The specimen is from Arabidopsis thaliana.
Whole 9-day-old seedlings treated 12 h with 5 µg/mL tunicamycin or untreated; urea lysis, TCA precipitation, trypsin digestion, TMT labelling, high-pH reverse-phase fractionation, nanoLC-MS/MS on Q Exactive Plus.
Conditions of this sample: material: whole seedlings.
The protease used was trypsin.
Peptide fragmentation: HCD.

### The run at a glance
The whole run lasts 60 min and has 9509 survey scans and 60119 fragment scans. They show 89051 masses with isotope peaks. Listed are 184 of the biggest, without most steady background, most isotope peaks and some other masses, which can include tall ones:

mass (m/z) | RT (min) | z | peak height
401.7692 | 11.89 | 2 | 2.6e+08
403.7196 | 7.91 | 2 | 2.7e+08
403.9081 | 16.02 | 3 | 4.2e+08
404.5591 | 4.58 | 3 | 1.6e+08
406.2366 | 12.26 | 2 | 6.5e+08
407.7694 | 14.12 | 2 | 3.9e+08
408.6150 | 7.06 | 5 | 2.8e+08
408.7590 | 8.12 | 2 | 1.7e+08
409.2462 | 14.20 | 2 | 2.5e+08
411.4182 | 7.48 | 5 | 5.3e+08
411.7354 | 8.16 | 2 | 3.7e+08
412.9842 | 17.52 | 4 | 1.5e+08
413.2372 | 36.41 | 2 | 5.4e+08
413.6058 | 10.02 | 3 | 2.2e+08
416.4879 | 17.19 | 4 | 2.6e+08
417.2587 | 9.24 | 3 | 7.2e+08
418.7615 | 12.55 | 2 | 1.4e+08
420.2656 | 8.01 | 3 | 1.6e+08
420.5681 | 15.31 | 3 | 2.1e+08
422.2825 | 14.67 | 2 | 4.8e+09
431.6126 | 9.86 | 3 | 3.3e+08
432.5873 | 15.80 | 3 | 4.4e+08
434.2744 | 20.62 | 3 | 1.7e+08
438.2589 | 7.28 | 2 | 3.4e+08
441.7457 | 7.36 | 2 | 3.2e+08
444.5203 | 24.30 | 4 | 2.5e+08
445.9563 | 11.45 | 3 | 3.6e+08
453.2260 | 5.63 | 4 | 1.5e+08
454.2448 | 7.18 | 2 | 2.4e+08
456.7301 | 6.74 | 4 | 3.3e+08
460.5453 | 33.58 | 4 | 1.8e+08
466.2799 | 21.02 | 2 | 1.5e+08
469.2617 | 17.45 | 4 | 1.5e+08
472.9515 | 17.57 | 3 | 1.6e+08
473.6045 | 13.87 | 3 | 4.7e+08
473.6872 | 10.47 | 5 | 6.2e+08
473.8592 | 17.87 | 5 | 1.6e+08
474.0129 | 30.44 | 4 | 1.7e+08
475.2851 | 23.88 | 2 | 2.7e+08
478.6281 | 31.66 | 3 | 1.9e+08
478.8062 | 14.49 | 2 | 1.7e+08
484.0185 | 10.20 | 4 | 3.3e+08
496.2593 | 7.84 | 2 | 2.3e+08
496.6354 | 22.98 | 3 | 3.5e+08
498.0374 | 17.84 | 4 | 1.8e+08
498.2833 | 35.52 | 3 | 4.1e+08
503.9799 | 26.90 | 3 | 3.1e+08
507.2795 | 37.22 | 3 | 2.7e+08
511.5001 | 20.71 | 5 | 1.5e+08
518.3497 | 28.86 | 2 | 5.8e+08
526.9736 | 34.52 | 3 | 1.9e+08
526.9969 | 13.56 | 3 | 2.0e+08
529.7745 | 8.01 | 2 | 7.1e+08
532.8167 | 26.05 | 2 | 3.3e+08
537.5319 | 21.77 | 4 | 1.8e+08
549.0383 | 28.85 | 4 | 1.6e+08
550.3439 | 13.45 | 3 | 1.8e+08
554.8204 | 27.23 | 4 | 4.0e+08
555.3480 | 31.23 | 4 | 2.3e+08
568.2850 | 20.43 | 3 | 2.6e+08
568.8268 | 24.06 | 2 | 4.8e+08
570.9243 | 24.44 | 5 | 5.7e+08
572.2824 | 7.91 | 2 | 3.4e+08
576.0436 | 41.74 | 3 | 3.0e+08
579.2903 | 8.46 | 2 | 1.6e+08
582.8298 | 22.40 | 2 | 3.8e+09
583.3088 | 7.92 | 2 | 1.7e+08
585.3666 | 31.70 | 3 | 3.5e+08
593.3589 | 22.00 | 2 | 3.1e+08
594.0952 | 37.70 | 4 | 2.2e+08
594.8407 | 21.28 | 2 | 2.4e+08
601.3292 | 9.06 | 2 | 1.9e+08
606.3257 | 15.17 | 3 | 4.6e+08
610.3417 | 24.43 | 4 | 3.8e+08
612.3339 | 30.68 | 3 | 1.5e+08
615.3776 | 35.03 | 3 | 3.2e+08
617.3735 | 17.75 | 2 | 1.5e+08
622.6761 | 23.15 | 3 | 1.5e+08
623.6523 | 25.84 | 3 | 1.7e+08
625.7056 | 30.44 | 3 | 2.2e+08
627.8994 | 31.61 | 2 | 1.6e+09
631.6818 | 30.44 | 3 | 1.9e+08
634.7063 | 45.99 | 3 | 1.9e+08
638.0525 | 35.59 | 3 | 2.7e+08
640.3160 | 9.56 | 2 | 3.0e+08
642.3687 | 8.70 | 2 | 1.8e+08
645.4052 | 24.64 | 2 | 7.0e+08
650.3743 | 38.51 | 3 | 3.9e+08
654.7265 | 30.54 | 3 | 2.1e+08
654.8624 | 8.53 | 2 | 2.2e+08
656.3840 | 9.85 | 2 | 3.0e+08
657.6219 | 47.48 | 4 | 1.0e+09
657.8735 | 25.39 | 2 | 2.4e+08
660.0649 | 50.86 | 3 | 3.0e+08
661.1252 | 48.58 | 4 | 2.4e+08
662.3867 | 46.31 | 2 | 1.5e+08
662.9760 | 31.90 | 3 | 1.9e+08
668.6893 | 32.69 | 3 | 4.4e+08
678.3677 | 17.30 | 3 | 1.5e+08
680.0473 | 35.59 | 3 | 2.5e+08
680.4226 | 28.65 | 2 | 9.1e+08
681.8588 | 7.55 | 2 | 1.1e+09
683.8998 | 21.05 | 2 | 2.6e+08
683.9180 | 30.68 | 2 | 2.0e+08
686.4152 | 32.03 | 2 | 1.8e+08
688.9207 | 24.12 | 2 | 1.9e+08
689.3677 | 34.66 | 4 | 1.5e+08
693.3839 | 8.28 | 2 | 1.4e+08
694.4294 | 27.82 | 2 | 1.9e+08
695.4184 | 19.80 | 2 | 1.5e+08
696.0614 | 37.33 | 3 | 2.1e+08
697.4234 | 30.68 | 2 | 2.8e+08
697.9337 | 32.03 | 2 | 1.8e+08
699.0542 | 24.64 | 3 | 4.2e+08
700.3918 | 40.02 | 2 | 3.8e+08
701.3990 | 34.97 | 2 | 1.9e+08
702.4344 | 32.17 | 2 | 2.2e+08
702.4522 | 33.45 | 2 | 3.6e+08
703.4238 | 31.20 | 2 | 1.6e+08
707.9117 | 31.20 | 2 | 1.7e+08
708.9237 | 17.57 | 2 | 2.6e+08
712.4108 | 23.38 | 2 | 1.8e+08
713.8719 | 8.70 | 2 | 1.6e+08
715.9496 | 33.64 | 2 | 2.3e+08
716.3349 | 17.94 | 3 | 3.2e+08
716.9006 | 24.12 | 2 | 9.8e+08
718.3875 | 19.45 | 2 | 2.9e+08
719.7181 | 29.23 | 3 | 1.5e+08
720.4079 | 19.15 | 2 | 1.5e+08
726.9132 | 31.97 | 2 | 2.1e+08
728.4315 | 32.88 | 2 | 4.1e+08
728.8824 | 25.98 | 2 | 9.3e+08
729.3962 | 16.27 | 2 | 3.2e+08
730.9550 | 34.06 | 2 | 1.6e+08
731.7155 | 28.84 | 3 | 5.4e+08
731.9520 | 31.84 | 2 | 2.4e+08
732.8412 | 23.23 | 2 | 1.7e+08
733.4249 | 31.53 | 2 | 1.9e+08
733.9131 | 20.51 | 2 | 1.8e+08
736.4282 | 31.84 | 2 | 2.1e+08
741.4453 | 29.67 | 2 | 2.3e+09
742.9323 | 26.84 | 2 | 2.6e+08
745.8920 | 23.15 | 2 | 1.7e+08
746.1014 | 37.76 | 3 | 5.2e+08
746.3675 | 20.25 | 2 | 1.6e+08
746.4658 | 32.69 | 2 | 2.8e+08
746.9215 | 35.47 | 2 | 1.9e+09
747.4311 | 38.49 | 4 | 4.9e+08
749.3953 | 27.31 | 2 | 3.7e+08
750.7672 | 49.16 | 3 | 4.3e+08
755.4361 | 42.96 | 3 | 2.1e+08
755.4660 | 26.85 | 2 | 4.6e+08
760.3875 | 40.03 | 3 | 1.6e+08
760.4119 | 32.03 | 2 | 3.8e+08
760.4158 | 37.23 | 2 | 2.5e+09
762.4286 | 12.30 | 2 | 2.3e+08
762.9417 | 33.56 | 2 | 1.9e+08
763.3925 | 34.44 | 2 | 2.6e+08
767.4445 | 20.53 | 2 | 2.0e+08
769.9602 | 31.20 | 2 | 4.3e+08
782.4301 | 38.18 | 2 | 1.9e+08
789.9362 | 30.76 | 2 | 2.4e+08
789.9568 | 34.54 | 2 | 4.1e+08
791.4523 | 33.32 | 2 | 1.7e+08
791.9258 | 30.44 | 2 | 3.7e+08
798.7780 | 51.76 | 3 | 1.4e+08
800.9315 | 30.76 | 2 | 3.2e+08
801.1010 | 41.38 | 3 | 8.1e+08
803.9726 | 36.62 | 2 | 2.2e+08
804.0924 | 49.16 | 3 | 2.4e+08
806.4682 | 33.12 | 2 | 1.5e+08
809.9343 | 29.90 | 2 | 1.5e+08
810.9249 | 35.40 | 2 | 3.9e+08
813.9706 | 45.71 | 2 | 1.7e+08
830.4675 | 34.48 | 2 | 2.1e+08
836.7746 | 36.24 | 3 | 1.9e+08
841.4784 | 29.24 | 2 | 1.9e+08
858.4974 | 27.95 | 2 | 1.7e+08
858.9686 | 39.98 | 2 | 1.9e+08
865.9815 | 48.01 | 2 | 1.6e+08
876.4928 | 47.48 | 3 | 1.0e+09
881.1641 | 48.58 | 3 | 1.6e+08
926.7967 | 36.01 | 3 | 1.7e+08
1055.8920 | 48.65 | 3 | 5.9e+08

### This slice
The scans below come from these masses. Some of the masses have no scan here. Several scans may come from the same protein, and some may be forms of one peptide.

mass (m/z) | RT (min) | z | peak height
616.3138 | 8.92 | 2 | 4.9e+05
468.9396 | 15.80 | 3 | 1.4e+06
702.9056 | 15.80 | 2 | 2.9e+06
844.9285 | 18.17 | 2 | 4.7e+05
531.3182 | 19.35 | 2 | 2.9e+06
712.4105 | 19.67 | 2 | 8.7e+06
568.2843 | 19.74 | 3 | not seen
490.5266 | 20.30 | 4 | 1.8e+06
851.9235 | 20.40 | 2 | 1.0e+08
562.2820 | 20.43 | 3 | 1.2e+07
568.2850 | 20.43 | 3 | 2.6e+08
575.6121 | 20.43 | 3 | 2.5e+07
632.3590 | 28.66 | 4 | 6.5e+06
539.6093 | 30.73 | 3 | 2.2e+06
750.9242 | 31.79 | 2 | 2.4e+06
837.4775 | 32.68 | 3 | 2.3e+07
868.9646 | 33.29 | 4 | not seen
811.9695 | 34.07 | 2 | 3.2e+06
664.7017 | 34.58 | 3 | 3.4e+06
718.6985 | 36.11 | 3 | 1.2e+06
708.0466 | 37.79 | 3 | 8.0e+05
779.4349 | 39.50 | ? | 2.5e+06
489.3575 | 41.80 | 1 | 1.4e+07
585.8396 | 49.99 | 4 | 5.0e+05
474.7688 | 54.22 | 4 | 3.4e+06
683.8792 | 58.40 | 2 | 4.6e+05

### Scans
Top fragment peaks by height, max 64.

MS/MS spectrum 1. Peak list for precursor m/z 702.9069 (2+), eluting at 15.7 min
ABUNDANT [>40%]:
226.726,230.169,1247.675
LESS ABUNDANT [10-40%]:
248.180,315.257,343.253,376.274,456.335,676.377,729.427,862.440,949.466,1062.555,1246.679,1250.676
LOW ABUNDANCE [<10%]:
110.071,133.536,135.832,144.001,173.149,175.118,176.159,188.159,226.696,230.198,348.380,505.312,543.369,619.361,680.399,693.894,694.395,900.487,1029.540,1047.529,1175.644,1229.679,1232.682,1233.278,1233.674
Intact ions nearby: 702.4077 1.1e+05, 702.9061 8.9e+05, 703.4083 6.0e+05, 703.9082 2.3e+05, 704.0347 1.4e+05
Top hit: [TMT6plex]-ILSGEGNEK[TMT6plex] - 99%
Ions assigned: 230.169: whole tag, 315.257: a1, 343.253: b1, 376.274: y1, 456.335: b2, 505.312: y2, 543.369: b3, 619.361: y3, 676.377: y4, 693.894: parent-H2O^2, 694.395: parent-NH3^2, 729.427: b5, 862.440: y6, 900.487: b7, 949.466: y7, 1029.540: b8, 1062.555: y8

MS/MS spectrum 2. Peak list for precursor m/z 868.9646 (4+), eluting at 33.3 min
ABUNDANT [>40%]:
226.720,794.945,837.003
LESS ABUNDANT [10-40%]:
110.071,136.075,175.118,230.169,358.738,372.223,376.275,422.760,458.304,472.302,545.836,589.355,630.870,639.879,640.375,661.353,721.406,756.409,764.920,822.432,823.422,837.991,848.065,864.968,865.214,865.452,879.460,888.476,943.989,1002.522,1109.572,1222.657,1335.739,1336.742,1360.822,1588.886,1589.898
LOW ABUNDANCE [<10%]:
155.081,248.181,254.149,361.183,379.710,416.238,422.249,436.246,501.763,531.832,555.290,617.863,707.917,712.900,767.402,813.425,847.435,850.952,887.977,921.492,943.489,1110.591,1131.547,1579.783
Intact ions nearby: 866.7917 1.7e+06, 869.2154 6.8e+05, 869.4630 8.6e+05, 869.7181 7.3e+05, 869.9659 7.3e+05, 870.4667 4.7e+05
Top hit: [TMT6plex]-K[TMT6plex]EQVFSTYSDNQPGVLIQVYEGERAR via the M+1 peak - 85%
Ions assigned: 136.075: imm. Y, 175.118: y1, 230.169: whole tag, 254.149: internal PGV, 358.738: b2^2, 422.760: b3^2, 472.302: b4^2, 545.836: b5^2, 589.355: b6^2, 630.870: b7-H2O^2, 639.879: b7^2, 640.375: b7^2+i, 712.900: b8-NH3^2, 721.406: b8^2, 756.409: b9-NH3^2, 764.920: b9^2, 813.425: b10-H2O^2, 822.432: b10^2, 879.460: b11^2, 943.489: b12^2, 943.989: b12^2+i

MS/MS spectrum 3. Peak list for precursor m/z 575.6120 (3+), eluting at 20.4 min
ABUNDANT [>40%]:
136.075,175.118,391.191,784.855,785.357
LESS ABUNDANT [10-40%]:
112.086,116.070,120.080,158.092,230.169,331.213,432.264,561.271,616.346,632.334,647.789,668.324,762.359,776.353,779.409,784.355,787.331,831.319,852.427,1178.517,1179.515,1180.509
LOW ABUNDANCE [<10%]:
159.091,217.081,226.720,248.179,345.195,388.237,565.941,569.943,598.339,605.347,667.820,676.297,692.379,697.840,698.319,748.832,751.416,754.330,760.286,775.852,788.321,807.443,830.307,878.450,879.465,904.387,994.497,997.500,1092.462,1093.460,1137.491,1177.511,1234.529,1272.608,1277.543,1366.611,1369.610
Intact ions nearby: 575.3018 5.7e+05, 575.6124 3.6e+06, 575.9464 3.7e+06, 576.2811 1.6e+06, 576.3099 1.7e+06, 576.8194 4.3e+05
Top hit: [TMT6plex]-TTPSYVAFTDSER, carrying a sodium ion in place of a proton (+21.982 Da) at an undetermined site - 90%
Ions assigned: 112.086: imm. R-NH3, 120.080: imm. F, 136.075: imm. Y, 158.092: y1-NH3, 175.118: y1, 230.169: whole tag, 331.213: b1, 391.191: y3, 432.264: b2, 598.339: b4-H2O, 616.346: b4, 751.416: a5, 779.409: b5, 1092.462: y9-NH3, 1093.460: y9-NH3+i

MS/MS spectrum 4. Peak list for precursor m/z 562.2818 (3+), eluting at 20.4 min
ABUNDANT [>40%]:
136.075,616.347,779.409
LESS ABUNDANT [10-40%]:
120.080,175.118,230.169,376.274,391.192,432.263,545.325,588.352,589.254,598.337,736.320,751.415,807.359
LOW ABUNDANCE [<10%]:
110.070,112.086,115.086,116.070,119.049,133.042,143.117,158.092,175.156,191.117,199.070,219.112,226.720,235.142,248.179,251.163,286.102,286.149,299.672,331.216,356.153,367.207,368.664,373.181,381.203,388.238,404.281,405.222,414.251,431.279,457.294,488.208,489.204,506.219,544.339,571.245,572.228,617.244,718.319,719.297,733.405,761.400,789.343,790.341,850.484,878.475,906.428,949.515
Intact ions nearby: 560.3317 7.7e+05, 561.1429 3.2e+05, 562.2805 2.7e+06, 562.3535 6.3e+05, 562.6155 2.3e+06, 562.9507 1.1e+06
Against scan 3, this peptide measures about 39.99 Da lighter. The peaks in common include scan 3's b1, b2, b4, b5, y1 and y3.
Top hit: [TMT6plex]-TTPSYVAFT[Dehydrated]DSER - 65%; else [TMT6plex]-TTPSYVAFTDSE[Dehydrated]R - 15%; else [TMT6plex]-TTPSYVAFTDS[Dehydrated]ER - 5%
Same sequence; the site is what is uncertain.
Ions assigned for the first candidate: 112.086: imm. R-NH3, 120.080: imm. F, 136.075: imm. Y, 158.092: y1-NH3, 175.118: y1, 191.117: internal AF-CO, 199.070: internal T[Dehydrated]D, 219.112: internal AF, 230.169: whole tag, 286.102: internal T[Dehydrated]DS, 286.149: y2-H2O, 331.216: b1, 368.664: y6^2, 373.181: y3-H2O, 391.192: y3, 414.251: b2-H2O, 432.263: b2, 488.208: y4-H2O, 489.204: y4-H2O+i, 506.219: y4, 571.245: y5-H2O, 572.228: y5-NH3, 588.352: a4, 589.254: y5, 598.337: b4-H2O, 616.347: b4, 719.297: y6-NH3, 736.320: y6, 751.415: a5, 761.400: b5-H2O, 779.409: b5, 789.343: y7-H2O, 807.359: y7, 850.484: a6, 878.475: b6, 906.428: y8, 949.515: b7

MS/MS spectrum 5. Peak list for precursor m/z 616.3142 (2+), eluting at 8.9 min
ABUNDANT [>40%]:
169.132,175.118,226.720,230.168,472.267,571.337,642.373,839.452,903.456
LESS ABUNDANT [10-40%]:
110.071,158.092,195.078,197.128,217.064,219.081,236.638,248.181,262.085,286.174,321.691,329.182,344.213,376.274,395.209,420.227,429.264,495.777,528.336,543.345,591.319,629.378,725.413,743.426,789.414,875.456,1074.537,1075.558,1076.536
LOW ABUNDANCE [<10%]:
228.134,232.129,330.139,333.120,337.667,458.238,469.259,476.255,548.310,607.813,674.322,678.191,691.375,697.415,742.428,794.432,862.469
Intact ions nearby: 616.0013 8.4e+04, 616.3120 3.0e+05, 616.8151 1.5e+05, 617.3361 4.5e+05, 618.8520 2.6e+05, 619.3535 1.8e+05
Top hit: [TMT6plex]-NQVAM[Oxidation]NPVN - 99%
Ions assigned: 230.168: whole tag, 232.129: y2, 329.182: y3, 333.120: internal AM[Oxidation]N, 344.213: b1, 472.267: b2, 543.345: a3, 571.337: b3, 607.813: parent-NH3^2, 642.373: b4, 725.413: b5-CH4SO, 789.414: b5, 839.452: b6-CH4SO, 875.456: a6, 903.456: b6

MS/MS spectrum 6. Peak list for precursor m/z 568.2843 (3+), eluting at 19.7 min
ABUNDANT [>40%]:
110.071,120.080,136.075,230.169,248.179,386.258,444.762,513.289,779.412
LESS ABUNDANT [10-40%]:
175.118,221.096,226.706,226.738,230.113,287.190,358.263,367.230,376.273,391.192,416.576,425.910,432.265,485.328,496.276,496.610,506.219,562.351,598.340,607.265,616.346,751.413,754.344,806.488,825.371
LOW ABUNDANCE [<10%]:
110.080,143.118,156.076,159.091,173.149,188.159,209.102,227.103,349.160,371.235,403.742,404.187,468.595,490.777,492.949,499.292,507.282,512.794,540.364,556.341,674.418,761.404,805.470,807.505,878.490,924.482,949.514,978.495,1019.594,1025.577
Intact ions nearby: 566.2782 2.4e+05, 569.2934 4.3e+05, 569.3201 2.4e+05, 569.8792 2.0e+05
Relative to scan 3, the neutral mass is about 21.98 Da lighter. Recurring here: scan 3's b2, b4, b5, y1 and y3.
Top hit: [TMT6plex]-TTPSYVAFTDSER - 99%
Ions assigned: 120.080: imm. F, 136.075: imm. Y, 175.118: y1, 230.169: whole tag, 391.192: y3, 404.187: y7-H2O^2, 432.265: b2, 506.219: y4, 598.340: b4-H2O, 607.265: y5, 616.346: b4, 751.413: a5, 761.404: b5-H2O, 779.412: b5, 825.371: y7, 949.514: b7

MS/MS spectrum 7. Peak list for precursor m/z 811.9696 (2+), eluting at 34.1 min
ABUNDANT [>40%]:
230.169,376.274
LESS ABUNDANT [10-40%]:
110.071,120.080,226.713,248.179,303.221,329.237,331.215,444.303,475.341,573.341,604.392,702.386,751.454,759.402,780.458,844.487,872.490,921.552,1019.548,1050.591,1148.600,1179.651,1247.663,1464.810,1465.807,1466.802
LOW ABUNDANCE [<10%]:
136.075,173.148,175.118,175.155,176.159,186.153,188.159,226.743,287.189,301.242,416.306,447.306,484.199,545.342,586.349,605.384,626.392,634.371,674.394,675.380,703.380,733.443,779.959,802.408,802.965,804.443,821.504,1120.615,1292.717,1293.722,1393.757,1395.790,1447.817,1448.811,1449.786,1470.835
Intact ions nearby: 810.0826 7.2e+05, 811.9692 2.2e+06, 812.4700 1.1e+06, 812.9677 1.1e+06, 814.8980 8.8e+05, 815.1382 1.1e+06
Top hit: [TMT6plex]-TIEEGIFEVK[TMT6plex] - 99%
Ions assigned: 120.080: imm. F, 230.169: whole tag, 303.221: a1, 331.215: b1, 376.274: y1, 416.306: a2, 444.303: b2, 475.341: y2, 545.342: a3, 573.341: b3, 604.392: y3, 674.394: a4, 702.386: b4, 703.380: b4+i, 733.443: y4-H2O, 751.454: y4, 759.402: b5, 802.965: parent-H2O^2, 844.487: a6, 872.490: b6, 921.552: y6, 1019.548: b7, 1050.591: y7, 1120.615: a8, 1148.600: b8, 1179.651: y8, 1247.663: b9, 1292.717: y9, 1293.722: y9+i

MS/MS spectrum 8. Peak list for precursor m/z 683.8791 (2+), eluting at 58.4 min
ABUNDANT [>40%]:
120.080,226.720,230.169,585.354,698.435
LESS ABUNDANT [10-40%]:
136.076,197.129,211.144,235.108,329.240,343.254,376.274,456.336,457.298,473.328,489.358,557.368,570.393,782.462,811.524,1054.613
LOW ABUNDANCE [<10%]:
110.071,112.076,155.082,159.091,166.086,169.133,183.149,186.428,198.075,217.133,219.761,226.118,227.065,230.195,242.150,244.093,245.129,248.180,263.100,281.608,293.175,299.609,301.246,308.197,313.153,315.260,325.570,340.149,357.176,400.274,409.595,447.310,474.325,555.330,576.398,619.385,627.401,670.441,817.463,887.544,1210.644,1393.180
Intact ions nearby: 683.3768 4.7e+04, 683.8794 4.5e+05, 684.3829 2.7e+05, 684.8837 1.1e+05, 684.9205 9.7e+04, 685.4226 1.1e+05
Top hit: [TMT6plex]-VQQLLQDFF - 99%
Ions assigned: 120.080: imm. F, 166.086: y1, 230.169: whole tag, 301.246: a1, 313.153: y2, 329.240: b1, 357.176: internal LQD, 457.298: b2, 557.368: a3, 585.354: b3, 670.441: a4, 698.435: b4, 811.524: b5, 1054.613: b7

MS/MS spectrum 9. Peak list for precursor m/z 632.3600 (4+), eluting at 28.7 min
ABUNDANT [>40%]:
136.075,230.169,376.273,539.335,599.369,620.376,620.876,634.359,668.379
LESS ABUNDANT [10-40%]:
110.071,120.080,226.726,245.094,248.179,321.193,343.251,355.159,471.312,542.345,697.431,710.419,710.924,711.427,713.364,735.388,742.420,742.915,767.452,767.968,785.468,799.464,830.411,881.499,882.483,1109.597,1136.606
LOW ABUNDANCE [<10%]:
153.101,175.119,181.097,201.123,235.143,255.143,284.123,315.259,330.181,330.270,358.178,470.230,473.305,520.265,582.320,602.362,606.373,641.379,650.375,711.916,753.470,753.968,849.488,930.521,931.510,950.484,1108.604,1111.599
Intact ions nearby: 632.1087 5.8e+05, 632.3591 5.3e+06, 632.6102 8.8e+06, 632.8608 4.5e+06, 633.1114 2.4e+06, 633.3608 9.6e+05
Top hit: [TMT6plex]-IQAGPADK[TMT6plex]PM[Oxidation]IYVEYK[TMT6plex] - 99%
Ions assigned: 136.075: imm. Y, 230.169: whole tag, 284.123: internal PAD, 315.259: a1, 343.251: b1, 358.178: internal PM[Oxidation]I, 376.273: y1, 471.312: b2, 539.335: y2, 542.345: b3, 599.369: b4, 620.376: b8^2, 641.379: internal PADK[TMT6plex], 650.375: y3-H2O, 668.379: y3, 742.420: b10^2, 767.452: b6, 882.483: b7, 930.521: y5, 931.510: y5+i

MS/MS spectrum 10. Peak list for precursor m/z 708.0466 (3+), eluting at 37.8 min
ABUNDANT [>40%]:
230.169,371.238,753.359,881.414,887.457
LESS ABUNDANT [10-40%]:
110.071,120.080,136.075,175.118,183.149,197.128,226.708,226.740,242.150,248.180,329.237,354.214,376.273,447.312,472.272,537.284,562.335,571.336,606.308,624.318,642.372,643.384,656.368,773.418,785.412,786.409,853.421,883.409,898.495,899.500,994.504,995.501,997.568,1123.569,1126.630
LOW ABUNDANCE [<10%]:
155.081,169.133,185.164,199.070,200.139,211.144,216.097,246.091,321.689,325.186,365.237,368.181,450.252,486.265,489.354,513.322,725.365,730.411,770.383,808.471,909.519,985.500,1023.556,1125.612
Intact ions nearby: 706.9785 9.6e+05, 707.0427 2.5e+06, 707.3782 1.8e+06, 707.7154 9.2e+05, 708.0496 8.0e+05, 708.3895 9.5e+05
Compared with scan 5, this peptide measures about 890.50 Da heavier. Shared peaks include scan 5's b2, b3 and b4.
Top hit: [TMT6plex]-NQVAM[Oxidation]NPVNTVFDAK[TMT6plex] - 70%; else [TMT6plex]-NQVAMNP[Oxidation]VNTVFDAK[TMT6plex] - 30%
Same sequence; the site is what is uncertain.
Ions assigned for the first candidate: 120.080: imm. F, 230.169: whole tag, 376.273: y1, 447.312: y2, 472.272: b2, 562.335: y3, 571.336: b3, 642.372: b4, 643.384: b4+i, 808.471: y5, 909.519: y6, 1023.556: y7
Probably co-isolated: [TMT6plex]-GYSSEQIQVLEGLDPVR, 3+, precursor 707.04. Ions: 175.118: y1, 371.238: y3, 450.252: b2, 486.265: y4, 537.284: b3, 624.318: b4, 656.368: y6, 753.359: b5, 785.412: y7, 881.414: b6, 898.495: y8, 994.504: b7, 997.568: y9, 1125.612: y10

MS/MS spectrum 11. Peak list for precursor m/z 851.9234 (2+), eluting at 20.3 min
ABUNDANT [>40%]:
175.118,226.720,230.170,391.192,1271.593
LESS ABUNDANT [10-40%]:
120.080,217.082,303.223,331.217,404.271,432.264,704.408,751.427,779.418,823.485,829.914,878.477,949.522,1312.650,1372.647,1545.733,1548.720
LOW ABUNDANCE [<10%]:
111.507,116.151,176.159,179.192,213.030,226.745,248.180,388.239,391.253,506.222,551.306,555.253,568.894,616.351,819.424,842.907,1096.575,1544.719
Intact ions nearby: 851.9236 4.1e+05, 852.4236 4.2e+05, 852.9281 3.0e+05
Same neutral mass as scan 6, in a different charge state. The peaks in common include that scan's b2, b4, b5, b7, y1, y3 and y4.
Top hit: [TMT6plex]-TTPSYVAFTDSER - 99%
Ions assigned: 120.080: imm. F, 175.118: y1, 217.082: internal TD, 230.170: whole tag, 303.223: a1, 331.217: b1, 391.192: y3, 404.271: a2, 432.264: b2, 506.222: y4, 616.351: b4, 751.427: a5, 779.418: b5, 842.907: parent-H2O^2, 878.477: b6, 949.522: b7, 1096.575: b8, 1271.593: y11, 1312.650: b10, 1372.647: y12

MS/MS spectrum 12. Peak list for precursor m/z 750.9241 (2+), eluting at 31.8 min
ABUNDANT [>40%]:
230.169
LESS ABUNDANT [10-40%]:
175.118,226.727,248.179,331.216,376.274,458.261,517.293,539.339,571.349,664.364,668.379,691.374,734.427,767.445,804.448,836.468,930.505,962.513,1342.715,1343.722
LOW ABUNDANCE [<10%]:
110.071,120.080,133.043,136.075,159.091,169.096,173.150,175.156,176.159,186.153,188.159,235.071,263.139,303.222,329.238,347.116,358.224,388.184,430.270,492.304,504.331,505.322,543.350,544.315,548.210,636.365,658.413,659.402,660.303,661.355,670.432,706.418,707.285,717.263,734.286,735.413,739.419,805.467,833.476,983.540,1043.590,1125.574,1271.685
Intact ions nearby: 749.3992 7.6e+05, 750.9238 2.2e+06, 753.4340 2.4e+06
Against scan 9, this peptide measures about 1025.58 Da lighter. The peaks in common include scan 9's y1, y2, y3 and y5.
Top hit: [TMT6plex]-PMIYVEYK[TMT6plex] - 99%
Ions assigned: 136.075: imm. Y, 230.169: whole tag, 376.274: y1, 430.270: a2, 458.261: b2, 539.339: y2, 543.350: a3, 571.349: b3, 668.379: y3, 767.445: y4, 833.476: b5, 930.505: y5, 962.513: b6, 1043.590: y6, 1125.574: b7

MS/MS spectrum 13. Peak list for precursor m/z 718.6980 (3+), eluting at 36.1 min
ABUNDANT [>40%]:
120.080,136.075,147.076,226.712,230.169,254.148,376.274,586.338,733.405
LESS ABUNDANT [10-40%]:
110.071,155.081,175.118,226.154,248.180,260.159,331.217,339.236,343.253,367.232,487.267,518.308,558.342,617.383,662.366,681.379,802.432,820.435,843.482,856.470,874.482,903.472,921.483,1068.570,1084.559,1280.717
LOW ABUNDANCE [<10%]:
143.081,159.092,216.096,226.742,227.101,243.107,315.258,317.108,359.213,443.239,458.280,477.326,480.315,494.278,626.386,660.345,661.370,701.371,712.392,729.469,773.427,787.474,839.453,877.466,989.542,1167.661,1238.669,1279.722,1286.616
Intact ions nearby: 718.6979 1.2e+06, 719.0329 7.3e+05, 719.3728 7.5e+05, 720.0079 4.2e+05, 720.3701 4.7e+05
Top hit: [TMT6plex]-EQVFSTYSDNQPGVLIQ - 99%
Ions assigned: 120.080: imm. F, 136.075: imm. Y, 147.076: y1, 155.081: internal PG, 230.169: whole tag, 243.107: internal NQ, 254.148: internal PGV, 260.159: y2, 317.108: internal SDN, 331.217: a1, 359.213: b1, 367.232: internal PGVL, 480.315: internal PGVLI, 487.267: b2, 558.342: a3, 586.338: b3, 626.386: y6, 733.405: b4, 802.432: b5-H2O, 820.435: b5, 903.472: b6-H2O, 921.483: b6, 1084.559: b7, 1286.616: b9

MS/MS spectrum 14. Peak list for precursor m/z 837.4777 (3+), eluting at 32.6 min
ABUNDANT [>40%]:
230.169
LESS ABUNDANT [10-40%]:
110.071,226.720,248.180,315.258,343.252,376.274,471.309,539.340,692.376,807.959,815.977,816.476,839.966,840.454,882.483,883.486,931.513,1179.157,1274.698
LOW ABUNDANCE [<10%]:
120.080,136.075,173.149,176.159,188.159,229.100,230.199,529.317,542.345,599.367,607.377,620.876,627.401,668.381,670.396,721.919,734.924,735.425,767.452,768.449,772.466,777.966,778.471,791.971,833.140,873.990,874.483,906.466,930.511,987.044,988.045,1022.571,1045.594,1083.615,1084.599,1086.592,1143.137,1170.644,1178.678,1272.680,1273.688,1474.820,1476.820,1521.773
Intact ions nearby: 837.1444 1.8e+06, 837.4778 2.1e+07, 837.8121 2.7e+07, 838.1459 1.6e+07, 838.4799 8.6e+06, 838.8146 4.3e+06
Against scan 9, this peptide measures about 16.00 Da lighter. Recurring here: that scan's b3, b4, b6, b7, y1, y2, y3 and y5.
Top hit: [TMT6plex]-IQAGPADK[TMT6plex]PMIYVEYK[TMT6plex] - 99%
Ions assigned: 136.075: imm. Y, 230.169: whole tag, 315.258: a1, 343.252: b1, 376.274: y1, 471.309: b2, 539.340: y2, 542.345: b3, 599.367: b4, 668.381: y3, 767.452: b6, 882.483: b7, 930.511: y5, 1084.599: y15^2

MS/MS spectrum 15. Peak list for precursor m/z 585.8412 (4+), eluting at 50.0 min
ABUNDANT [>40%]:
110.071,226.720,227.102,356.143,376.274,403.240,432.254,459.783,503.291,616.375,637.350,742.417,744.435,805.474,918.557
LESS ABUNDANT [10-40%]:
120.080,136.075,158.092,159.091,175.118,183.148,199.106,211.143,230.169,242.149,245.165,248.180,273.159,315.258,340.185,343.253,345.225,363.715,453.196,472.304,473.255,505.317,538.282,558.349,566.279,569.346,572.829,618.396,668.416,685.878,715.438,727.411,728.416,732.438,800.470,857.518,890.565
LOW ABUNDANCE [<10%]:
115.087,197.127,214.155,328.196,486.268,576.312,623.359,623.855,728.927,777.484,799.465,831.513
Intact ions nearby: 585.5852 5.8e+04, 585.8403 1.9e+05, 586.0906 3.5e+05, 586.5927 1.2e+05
Top hit: [TMT6plex]-IPEVHIPEEPILQLASGLR - 90%; else [TMT6plex]-IPEVHIPEEPLLQLASGLR - 10%
The I/L forms fit the peaks equally well.
Ions assigned for the first candidate: 110.071: imm. H, 158.092: y1-NH3, 175.118: y1, 183.148: internal IP-CO, 199.106: internal PE-CO, 211.143: internal IP, 214.155: internal LQ-CO, 227.102: internal PE, 230.169: whole tag, 242.149: internal LQ, 315.258: a1, 328.196: y3-NH3, 340.185: internal IPE, 343.253: b1, 345.225: y3, 356.143: internal PEE, 363.715: y7-H2O^2, 403.240: b5^2, 432.254: y4, 453.196: internal PEEP, 459.783: b6^2, 486.268: y5-NH3, 503.291: y5, 566.279: internal PEEPI, 569.346: b3, 572.829: b8^2, 576.312: internal PEVHI, 616.375: y6, 637.350: b9^2, 668.416: b4, 685.878: b10^2, 727.411: y7-NH3, 742.417: b11^2, 744.435: y7, 777.484: a5, 805.474: b5, 857.518: y8, 890.565: a6, 918.557: b6

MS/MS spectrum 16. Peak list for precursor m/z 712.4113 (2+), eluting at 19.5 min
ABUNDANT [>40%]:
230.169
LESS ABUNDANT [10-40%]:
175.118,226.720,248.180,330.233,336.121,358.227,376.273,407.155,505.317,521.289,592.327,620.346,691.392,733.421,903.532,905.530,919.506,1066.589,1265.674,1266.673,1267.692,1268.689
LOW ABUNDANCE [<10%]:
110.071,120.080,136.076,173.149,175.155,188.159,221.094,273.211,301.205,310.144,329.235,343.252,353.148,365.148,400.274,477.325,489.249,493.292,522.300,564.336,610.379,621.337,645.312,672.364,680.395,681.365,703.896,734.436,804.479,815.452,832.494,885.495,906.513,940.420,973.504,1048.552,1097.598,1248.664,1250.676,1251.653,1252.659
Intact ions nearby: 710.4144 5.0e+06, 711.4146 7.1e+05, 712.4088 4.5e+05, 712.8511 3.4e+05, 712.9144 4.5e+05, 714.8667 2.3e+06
Top hit: [TMT6plex]-QYAVLDEK[TMT6plex] - 99%
Ions assigned: 136.076: imm. Y, 230.169: whole tag, 330.233: a1, 358.227: b1, 376.273: y1, 493.292: a2, 505.317: y2, 521.289: b2, 522.300: b2+i, 564.336: a3, 592.327: b3, 620.346: y3, 691.392: b4, 703.896: parent-NH3^2, 733.421: y4, 734.436: y4+i, 804.479: b5, 832.494: y5, 903.532: y6, 919.506: b6, 1048.552: b7, 1066.589: y7

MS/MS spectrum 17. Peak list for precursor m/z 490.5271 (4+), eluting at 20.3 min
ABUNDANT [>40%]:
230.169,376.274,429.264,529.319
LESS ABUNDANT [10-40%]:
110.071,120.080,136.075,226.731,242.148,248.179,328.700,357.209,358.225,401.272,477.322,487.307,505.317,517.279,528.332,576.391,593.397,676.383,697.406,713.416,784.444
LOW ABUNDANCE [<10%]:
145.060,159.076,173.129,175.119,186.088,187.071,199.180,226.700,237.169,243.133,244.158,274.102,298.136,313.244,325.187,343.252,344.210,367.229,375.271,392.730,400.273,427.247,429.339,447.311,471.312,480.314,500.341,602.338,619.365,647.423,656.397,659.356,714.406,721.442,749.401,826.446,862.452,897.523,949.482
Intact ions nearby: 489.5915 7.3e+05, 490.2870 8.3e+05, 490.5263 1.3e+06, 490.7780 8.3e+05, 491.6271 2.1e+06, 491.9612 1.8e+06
Relative to scan 1, this peptide measures about 554.28 Da heavier. Shared peaks include scan 1's y1, y2, y3, y4, y6 and y7. Moved by the same mass: scan 1's b1 to 897.523 (b8 here).
Top hit: [TMT6plex]-GAAVQGAILSGEGNEK[TMT6plex] - 99%
Ions assigned: 145.060: internal SG, 159.076: internal GE-CO, 186.088: internal QG, 187.071: internal GE, 230.169: whole tag, 242.148: internal AAV, 244.158: y2-H2O^2, 274.102: internal SGE, 358.225: b2, 376.274: y1, 401.272: a3, 429.264: b3, 487.307: y2-H2O, 500.341: a4, 505.317: y2, 528.332: b4, 602.338: y3-NH3, 619.365: y3, 656.397: b5, 659.356: y4-NH3, 676.383: y4, 713.416: b6, 784.444: b7, 862.452: y6, 897.523: b8, 949.482: y7

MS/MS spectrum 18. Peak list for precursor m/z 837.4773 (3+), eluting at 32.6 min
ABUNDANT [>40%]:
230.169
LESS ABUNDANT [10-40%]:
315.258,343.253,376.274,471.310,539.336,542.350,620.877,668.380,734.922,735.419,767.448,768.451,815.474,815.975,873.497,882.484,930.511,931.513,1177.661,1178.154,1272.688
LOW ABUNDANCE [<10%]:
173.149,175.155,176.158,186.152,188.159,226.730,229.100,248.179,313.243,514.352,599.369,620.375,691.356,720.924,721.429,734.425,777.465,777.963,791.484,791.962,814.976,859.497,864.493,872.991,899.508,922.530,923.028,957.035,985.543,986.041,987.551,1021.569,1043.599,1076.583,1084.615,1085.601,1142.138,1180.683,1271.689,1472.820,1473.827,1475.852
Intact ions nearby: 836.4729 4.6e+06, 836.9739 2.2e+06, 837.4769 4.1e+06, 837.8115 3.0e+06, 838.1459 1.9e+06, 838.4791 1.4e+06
Same precursor as scan 14 and at about the same time. Shared peaks include that scan's b3, b4, b6, b7, y1, y2, y3 and y5.
Top hit: [TMT6plex]-IQAGPADK[TMT6plex]PMIYVEYK[TMT6plex] - 99%
Ions assigned: 230.169: whole tag, 315.258: a1, 343.253: b1, 376.274: y1, 471.310: b2, 514.352: a3, 539.336: y2, 542.350: b3, 599.369: b4, 620.375: b8^2, 620.877: b8^2+i, 668.380: y3, 734.425: b10^2, 767.448: b6, 814.976: y9^2, 882.484: b7, 930.511: y5, 1043.599: y6, 1271.689: y8

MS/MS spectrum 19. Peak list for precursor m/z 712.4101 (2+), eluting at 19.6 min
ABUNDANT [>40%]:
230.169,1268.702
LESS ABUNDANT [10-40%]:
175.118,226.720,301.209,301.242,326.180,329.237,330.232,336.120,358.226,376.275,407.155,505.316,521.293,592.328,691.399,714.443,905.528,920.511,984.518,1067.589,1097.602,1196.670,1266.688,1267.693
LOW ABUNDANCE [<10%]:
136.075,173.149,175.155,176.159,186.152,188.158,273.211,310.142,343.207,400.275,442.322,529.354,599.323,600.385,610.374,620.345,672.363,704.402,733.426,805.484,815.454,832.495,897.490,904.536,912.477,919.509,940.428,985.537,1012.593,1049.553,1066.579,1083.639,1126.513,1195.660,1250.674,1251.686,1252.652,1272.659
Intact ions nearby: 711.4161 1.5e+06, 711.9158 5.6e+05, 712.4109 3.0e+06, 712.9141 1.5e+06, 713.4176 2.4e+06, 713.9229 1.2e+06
The same precursor as scan 16 and at about the same time. Shared peaks include scan 16's b4, b6, y1, y2, y3, y4, y5 and y7.
Top hit: [TMT6plex]-QYAVLDEK[TMT6plex] - 99%
Ions assigned: 136.075: imm. Y, 230.169: whole tag, 330.232: a1, 358.226: b1, 376.275: y1, 505.316: y2, 521.293: b2, 592.328: b3, 620.345: y3, 691.399: b4, 733.426: y4, 815.454: y5-NH3, 832.495: y5, 919.509: b6, 1049.553: y7-NH3, 1066.579: y7

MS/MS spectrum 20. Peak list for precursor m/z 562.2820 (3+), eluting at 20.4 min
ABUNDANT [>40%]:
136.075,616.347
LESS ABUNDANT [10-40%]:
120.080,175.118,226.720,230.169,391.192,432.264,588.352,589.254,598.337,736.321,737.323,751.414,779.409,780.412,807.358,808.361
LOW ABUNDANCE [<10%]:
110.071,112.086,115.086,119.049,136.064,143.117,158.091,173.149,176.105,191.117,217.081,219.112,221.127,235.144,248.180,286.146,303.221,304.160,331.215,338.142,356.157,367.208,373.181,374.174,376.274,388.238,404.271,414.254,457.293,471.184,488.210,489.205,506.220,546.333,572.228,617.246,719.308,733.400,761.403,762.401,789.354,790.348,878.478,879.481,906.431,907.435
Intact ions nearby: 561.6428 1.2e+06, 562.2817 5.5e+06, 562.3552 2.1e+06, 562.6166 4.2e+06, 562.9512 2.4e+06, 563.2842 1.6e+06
Top hit: [TMT6plex]-TTPSYVAFT[Dehydrated]DSER - 40%; else [TMT6plex]-TTPSYVAFTD[Dehydrated]SER - 20%; else [TMT6plex]-TTPSYVAFTDS[Dehydrated]ER - 20%; else [TMT6plex]-TTPSYVAFTDSE[Dehydrated]R - 10%
Same sequence; the site is what is uncertain.
Ions assigned for the first candidate: 112.086: imm. R-NH3, 120.080: imm. F, 136.075: imm. Y, 158.091: y1-NH3, 175.118: y1, 191.117: internal AF-CO, 217.081: internal SE, 219.112: internal AF, 230.169: whole tag, 286.146: y2-H2O, 303.221: a1, 304.160: y2, 331.215: b1, 373.181: y3-H2O, 391.192: y3, 404.271: a2, 414.254: b2-H2O, 432.264: b2, 488.210: y4-H2O, 489.205: y4-H2O+i, 506.220: y4, 572.228: y5-NH3, 588.352: a4, 589.254: y5, 598.337: b4-H2O, 616.347: b4, 736.321: y6, 751.414: a5, 761.403: b5-H2O, 779.409: b5, 789.354: y7-H2O, 807.358: y7, 878.478: b6, 906.431: y8

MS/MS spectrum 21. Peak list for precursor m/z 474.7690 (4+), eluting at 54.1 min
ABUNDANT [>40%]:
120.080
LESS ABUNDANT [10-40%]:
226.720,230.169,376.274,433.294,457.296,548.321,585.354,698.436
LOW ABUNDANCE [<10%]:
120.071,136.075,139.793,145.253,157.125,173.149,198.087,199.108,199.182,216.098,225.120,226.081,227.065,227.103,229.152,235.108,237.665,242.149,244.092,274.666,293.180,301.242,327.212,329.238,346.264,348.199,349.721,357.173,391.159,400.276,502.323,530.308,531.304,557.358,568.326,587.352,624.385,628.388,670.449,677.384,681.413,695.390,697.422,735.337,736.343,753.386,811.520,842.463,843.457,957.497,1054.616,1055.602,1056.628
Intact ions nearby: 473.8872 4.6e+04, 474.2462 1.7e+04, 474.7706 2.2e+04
Against scan 8, the neutral mass is about 529.30 Da heavier. The peaks in common include scan 8's b1, b2, b3, b4, b5 and b7. Shifted by that mass: scan 8's y1 to 695.390 (y4 here), y2 to 842.463 (y5 here).
Top hit: [TMT6plex]-VQQLLQDFFN[Deamidated]GK[TMT6plex] - 99%
Ions assigned: 120.080: imm. F, 216.098: internal QD-CO, 230.169: whole tag, 242.149: internal QL, 244.092: internal QD, 274.666: y3^2, 301.242: a1, 329.238: b1, 348.199: y4^2, 357.173: internal LQD, 376.274: y1, 391.159: internal QDF, 433.294: y2, 457.296: b2, 530.308: y3-H2O, 531.304: y3-H2O+i, 548.321: y3, 557.358: a3, 568.326: b3-NH3, 585.354: b3, 670.449: a4, 677.384: y4-H2O, 681.413: b4-NH3, 695.390: y4, 698.436: b4, 811.520: b5, 842.463: y5, 1054.616: b7, 1055.602: b7+i

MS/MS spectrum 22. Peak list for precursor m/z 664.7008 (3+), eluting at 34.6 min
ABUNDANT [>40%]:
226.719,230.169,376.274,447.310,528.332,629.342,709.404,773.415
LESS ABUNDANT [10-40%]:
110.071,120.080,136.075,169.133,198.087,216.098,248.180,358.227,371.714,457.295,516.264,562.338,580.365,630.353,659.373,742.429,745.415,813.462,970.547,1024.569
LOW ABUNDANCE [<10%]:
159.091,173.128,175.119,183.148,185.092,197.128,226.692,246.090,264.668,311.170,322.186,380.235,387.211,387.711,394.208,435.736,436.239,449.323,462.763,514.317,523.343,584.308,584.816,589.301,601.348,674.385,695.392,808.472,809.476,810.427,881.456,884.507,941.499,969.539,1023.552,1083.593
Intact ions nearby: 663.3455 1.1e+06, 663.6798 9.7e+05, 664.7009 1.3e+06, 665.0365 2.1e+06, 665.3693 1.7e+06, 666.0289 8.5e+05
Top hit: [TMT6plex]-QVAMNPVNTVFDAK[TMT6plex] - 99%
Ions assigned: 120.080: imm. F, 169.133: internal PV-CO, 197.128: internal PV, 198.087: internal NT-H2O, 216.098: internal NT, 230.169: whole tag, 246.090: internal MN, 311.170: internal NPV, 358.227: b1, 376.274: y1, 447.310: y2, 457.295: b2, 528.332: b3, 562.338: y3, 659.373: b4, 709.404: y4, 745.415: a5, 773.415: b5, 808.472: y5, 969.539: b7

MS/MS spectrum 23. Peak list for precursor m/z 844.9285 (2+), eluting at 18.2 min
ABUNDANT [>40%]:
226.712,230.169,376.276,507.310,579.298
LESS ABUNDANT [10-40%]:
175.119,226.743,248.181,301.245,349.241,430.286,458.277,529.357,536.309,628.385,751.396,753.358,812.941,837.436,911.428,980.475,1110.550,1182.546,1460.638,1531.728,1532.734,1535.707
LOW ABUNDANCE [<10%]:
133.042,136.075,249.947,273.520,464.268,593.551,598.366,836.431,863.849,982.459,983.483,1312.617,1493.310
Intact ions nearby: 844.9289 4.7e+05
Top hit: [TMT6plex]-FSDSSVQSDMK[TMT6plex] - 99%
Ions assigned: 230.169: whole tag, 349.241: a1, 376.276: y1, 464.268: b2, 507.310: y2, 579.298: b3, 753.358: b5, 836.431: parent-NH3^2, 837.436: y5, 980.475: b7, 1110.550: y8, 1182.546: b9, 1312.617: y10

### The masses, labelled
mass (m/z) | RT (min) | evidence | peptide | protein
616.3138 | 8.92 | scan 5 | [TMT6plex]-NQVAM[Oxidation]NPVN | HSP70-1 (or a close relative)
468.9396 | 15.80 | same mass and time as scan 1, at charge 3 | [TMT6plex]-ILSGEGNEK[TMT6plex] | HSP70-1 (or a close relative)
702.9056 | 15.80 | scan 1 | [TMT6plex]-ILSGEGNEK[TMT6plex] | HSP70-1 (or a close relative)
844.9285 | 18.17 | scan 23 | [TMT6plex]-FSDSSVQSDMK[TMT6plex] | HSP70-1
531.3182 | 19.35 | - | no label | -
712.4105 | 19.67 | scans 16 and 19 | [TMT6plex]-QYAVLDEK[TMT6plex] | RTNLB1 (or a close relative)
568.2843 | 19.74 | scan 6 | [TMT6plex]-TTPSYVAFTDSER | HSP70-1 (or a close relative)
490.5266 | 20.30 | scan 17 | [TMT6plex]-GAAVQGAILSGEGNEK[TMT6plex] | HSP70-1
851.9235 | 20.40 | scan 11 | [TMT6plex]-TTPSYVAFTDSER | HSP70-1 (or a close relative)
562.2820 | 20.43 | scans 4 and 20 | [TMT6plex]-TTPSYVAFT[Dehydrated]DSER (site uncertain) | HSP70-1 (or a close relative)
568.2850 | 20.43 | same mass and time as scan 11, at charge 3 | [TMT6plex]-TTPSYVAFTDSER | HSP70-1 (or a close relative)
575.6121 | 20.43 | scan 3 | [TMT6plex]-TTPSYVAFTDSER and a sodium ion in place of a proton (+21.982 Da), position not fixed by the fragments | HSP70-1 (or a close relative)
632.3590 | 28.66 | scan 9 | [TMT6plex]-IQAGPADK[TMT6plex]PM[Oxidation]IYVEYK[TMT6plex] | HSP70-1
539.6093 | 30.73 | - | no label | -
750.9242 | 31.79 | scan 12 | [TMT6plex]-PMIYVEYK[TMT6plex] | HSP70-1
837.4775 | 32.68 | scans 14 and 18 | [TMT6plex]-IQAGPADK[TMT6plex]PMIYVEYK[TMT6plex] | HSP70-1
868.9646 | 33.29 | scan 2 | [TMT6plex]-K[TMT6plex]EQVFSTYSDNQPGVLIQVYEGERAR via the M+1 peak | HSP70-1 (or a close relative)
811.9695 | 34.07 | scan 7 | [TMT6plex]-TIEEGIFEVK[TMT6plex] | HSP70-1 (or a close relative)
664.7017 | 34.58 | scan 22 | [TMT6plex]-QVAMNPVNTVFDAK[TMT6plex] | HSP70-1 (or a close relative)
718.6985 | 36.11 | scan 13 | [TMT6plex]-EQVFSTYSDNQPGVLIQ | HSP70-1 (or a close relative)
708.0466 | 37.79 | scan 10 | [TMT6plex]-NQVAM[Oxidation]NPVNTVFDAK[TMT6plex] (site uncertain) | HSP70-1 (or a close relative)
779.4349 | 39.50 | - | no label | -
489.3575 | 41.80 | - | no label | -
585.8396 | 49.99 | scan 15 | [TMT6plex]-IPEVHIPEEPILQLASGLR | RTNLB1 (or a close relative)
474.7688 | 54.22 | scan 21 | [TMT6plex]-VQQLLQDFFN[Deamidated]GK[TMT6plex] | HSP70-1 (or a close relative)
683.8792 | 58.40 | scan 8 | [TMT6plex]-VQQLLQDFF | HSP70-1 (or a close relative)

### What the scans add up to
- Scans 1, 2, 3, 4, 5, 6, 7, 8, 9, 10, 11, 12, 13, 14, 17, 18, 20, 21, 22 and 23: 14 peptides of Heat shock 70 kDa protein 1 (HSP70-1, P22953). These scans cover residues 40-52, 60-74, 81-91, 97-112, 217-226, 352-363, 378-393 and 430-455 of its 651 residues. 10 of the peptides could also come from a close relative.
- Scans 15, 16 and 19: 2 peptides of Reticulon-like protein B1 (RTNLB1, Q9SUR3). These scans cover residues 154-172 and 252-259 of its 275 residues. Each could also come from a close relative.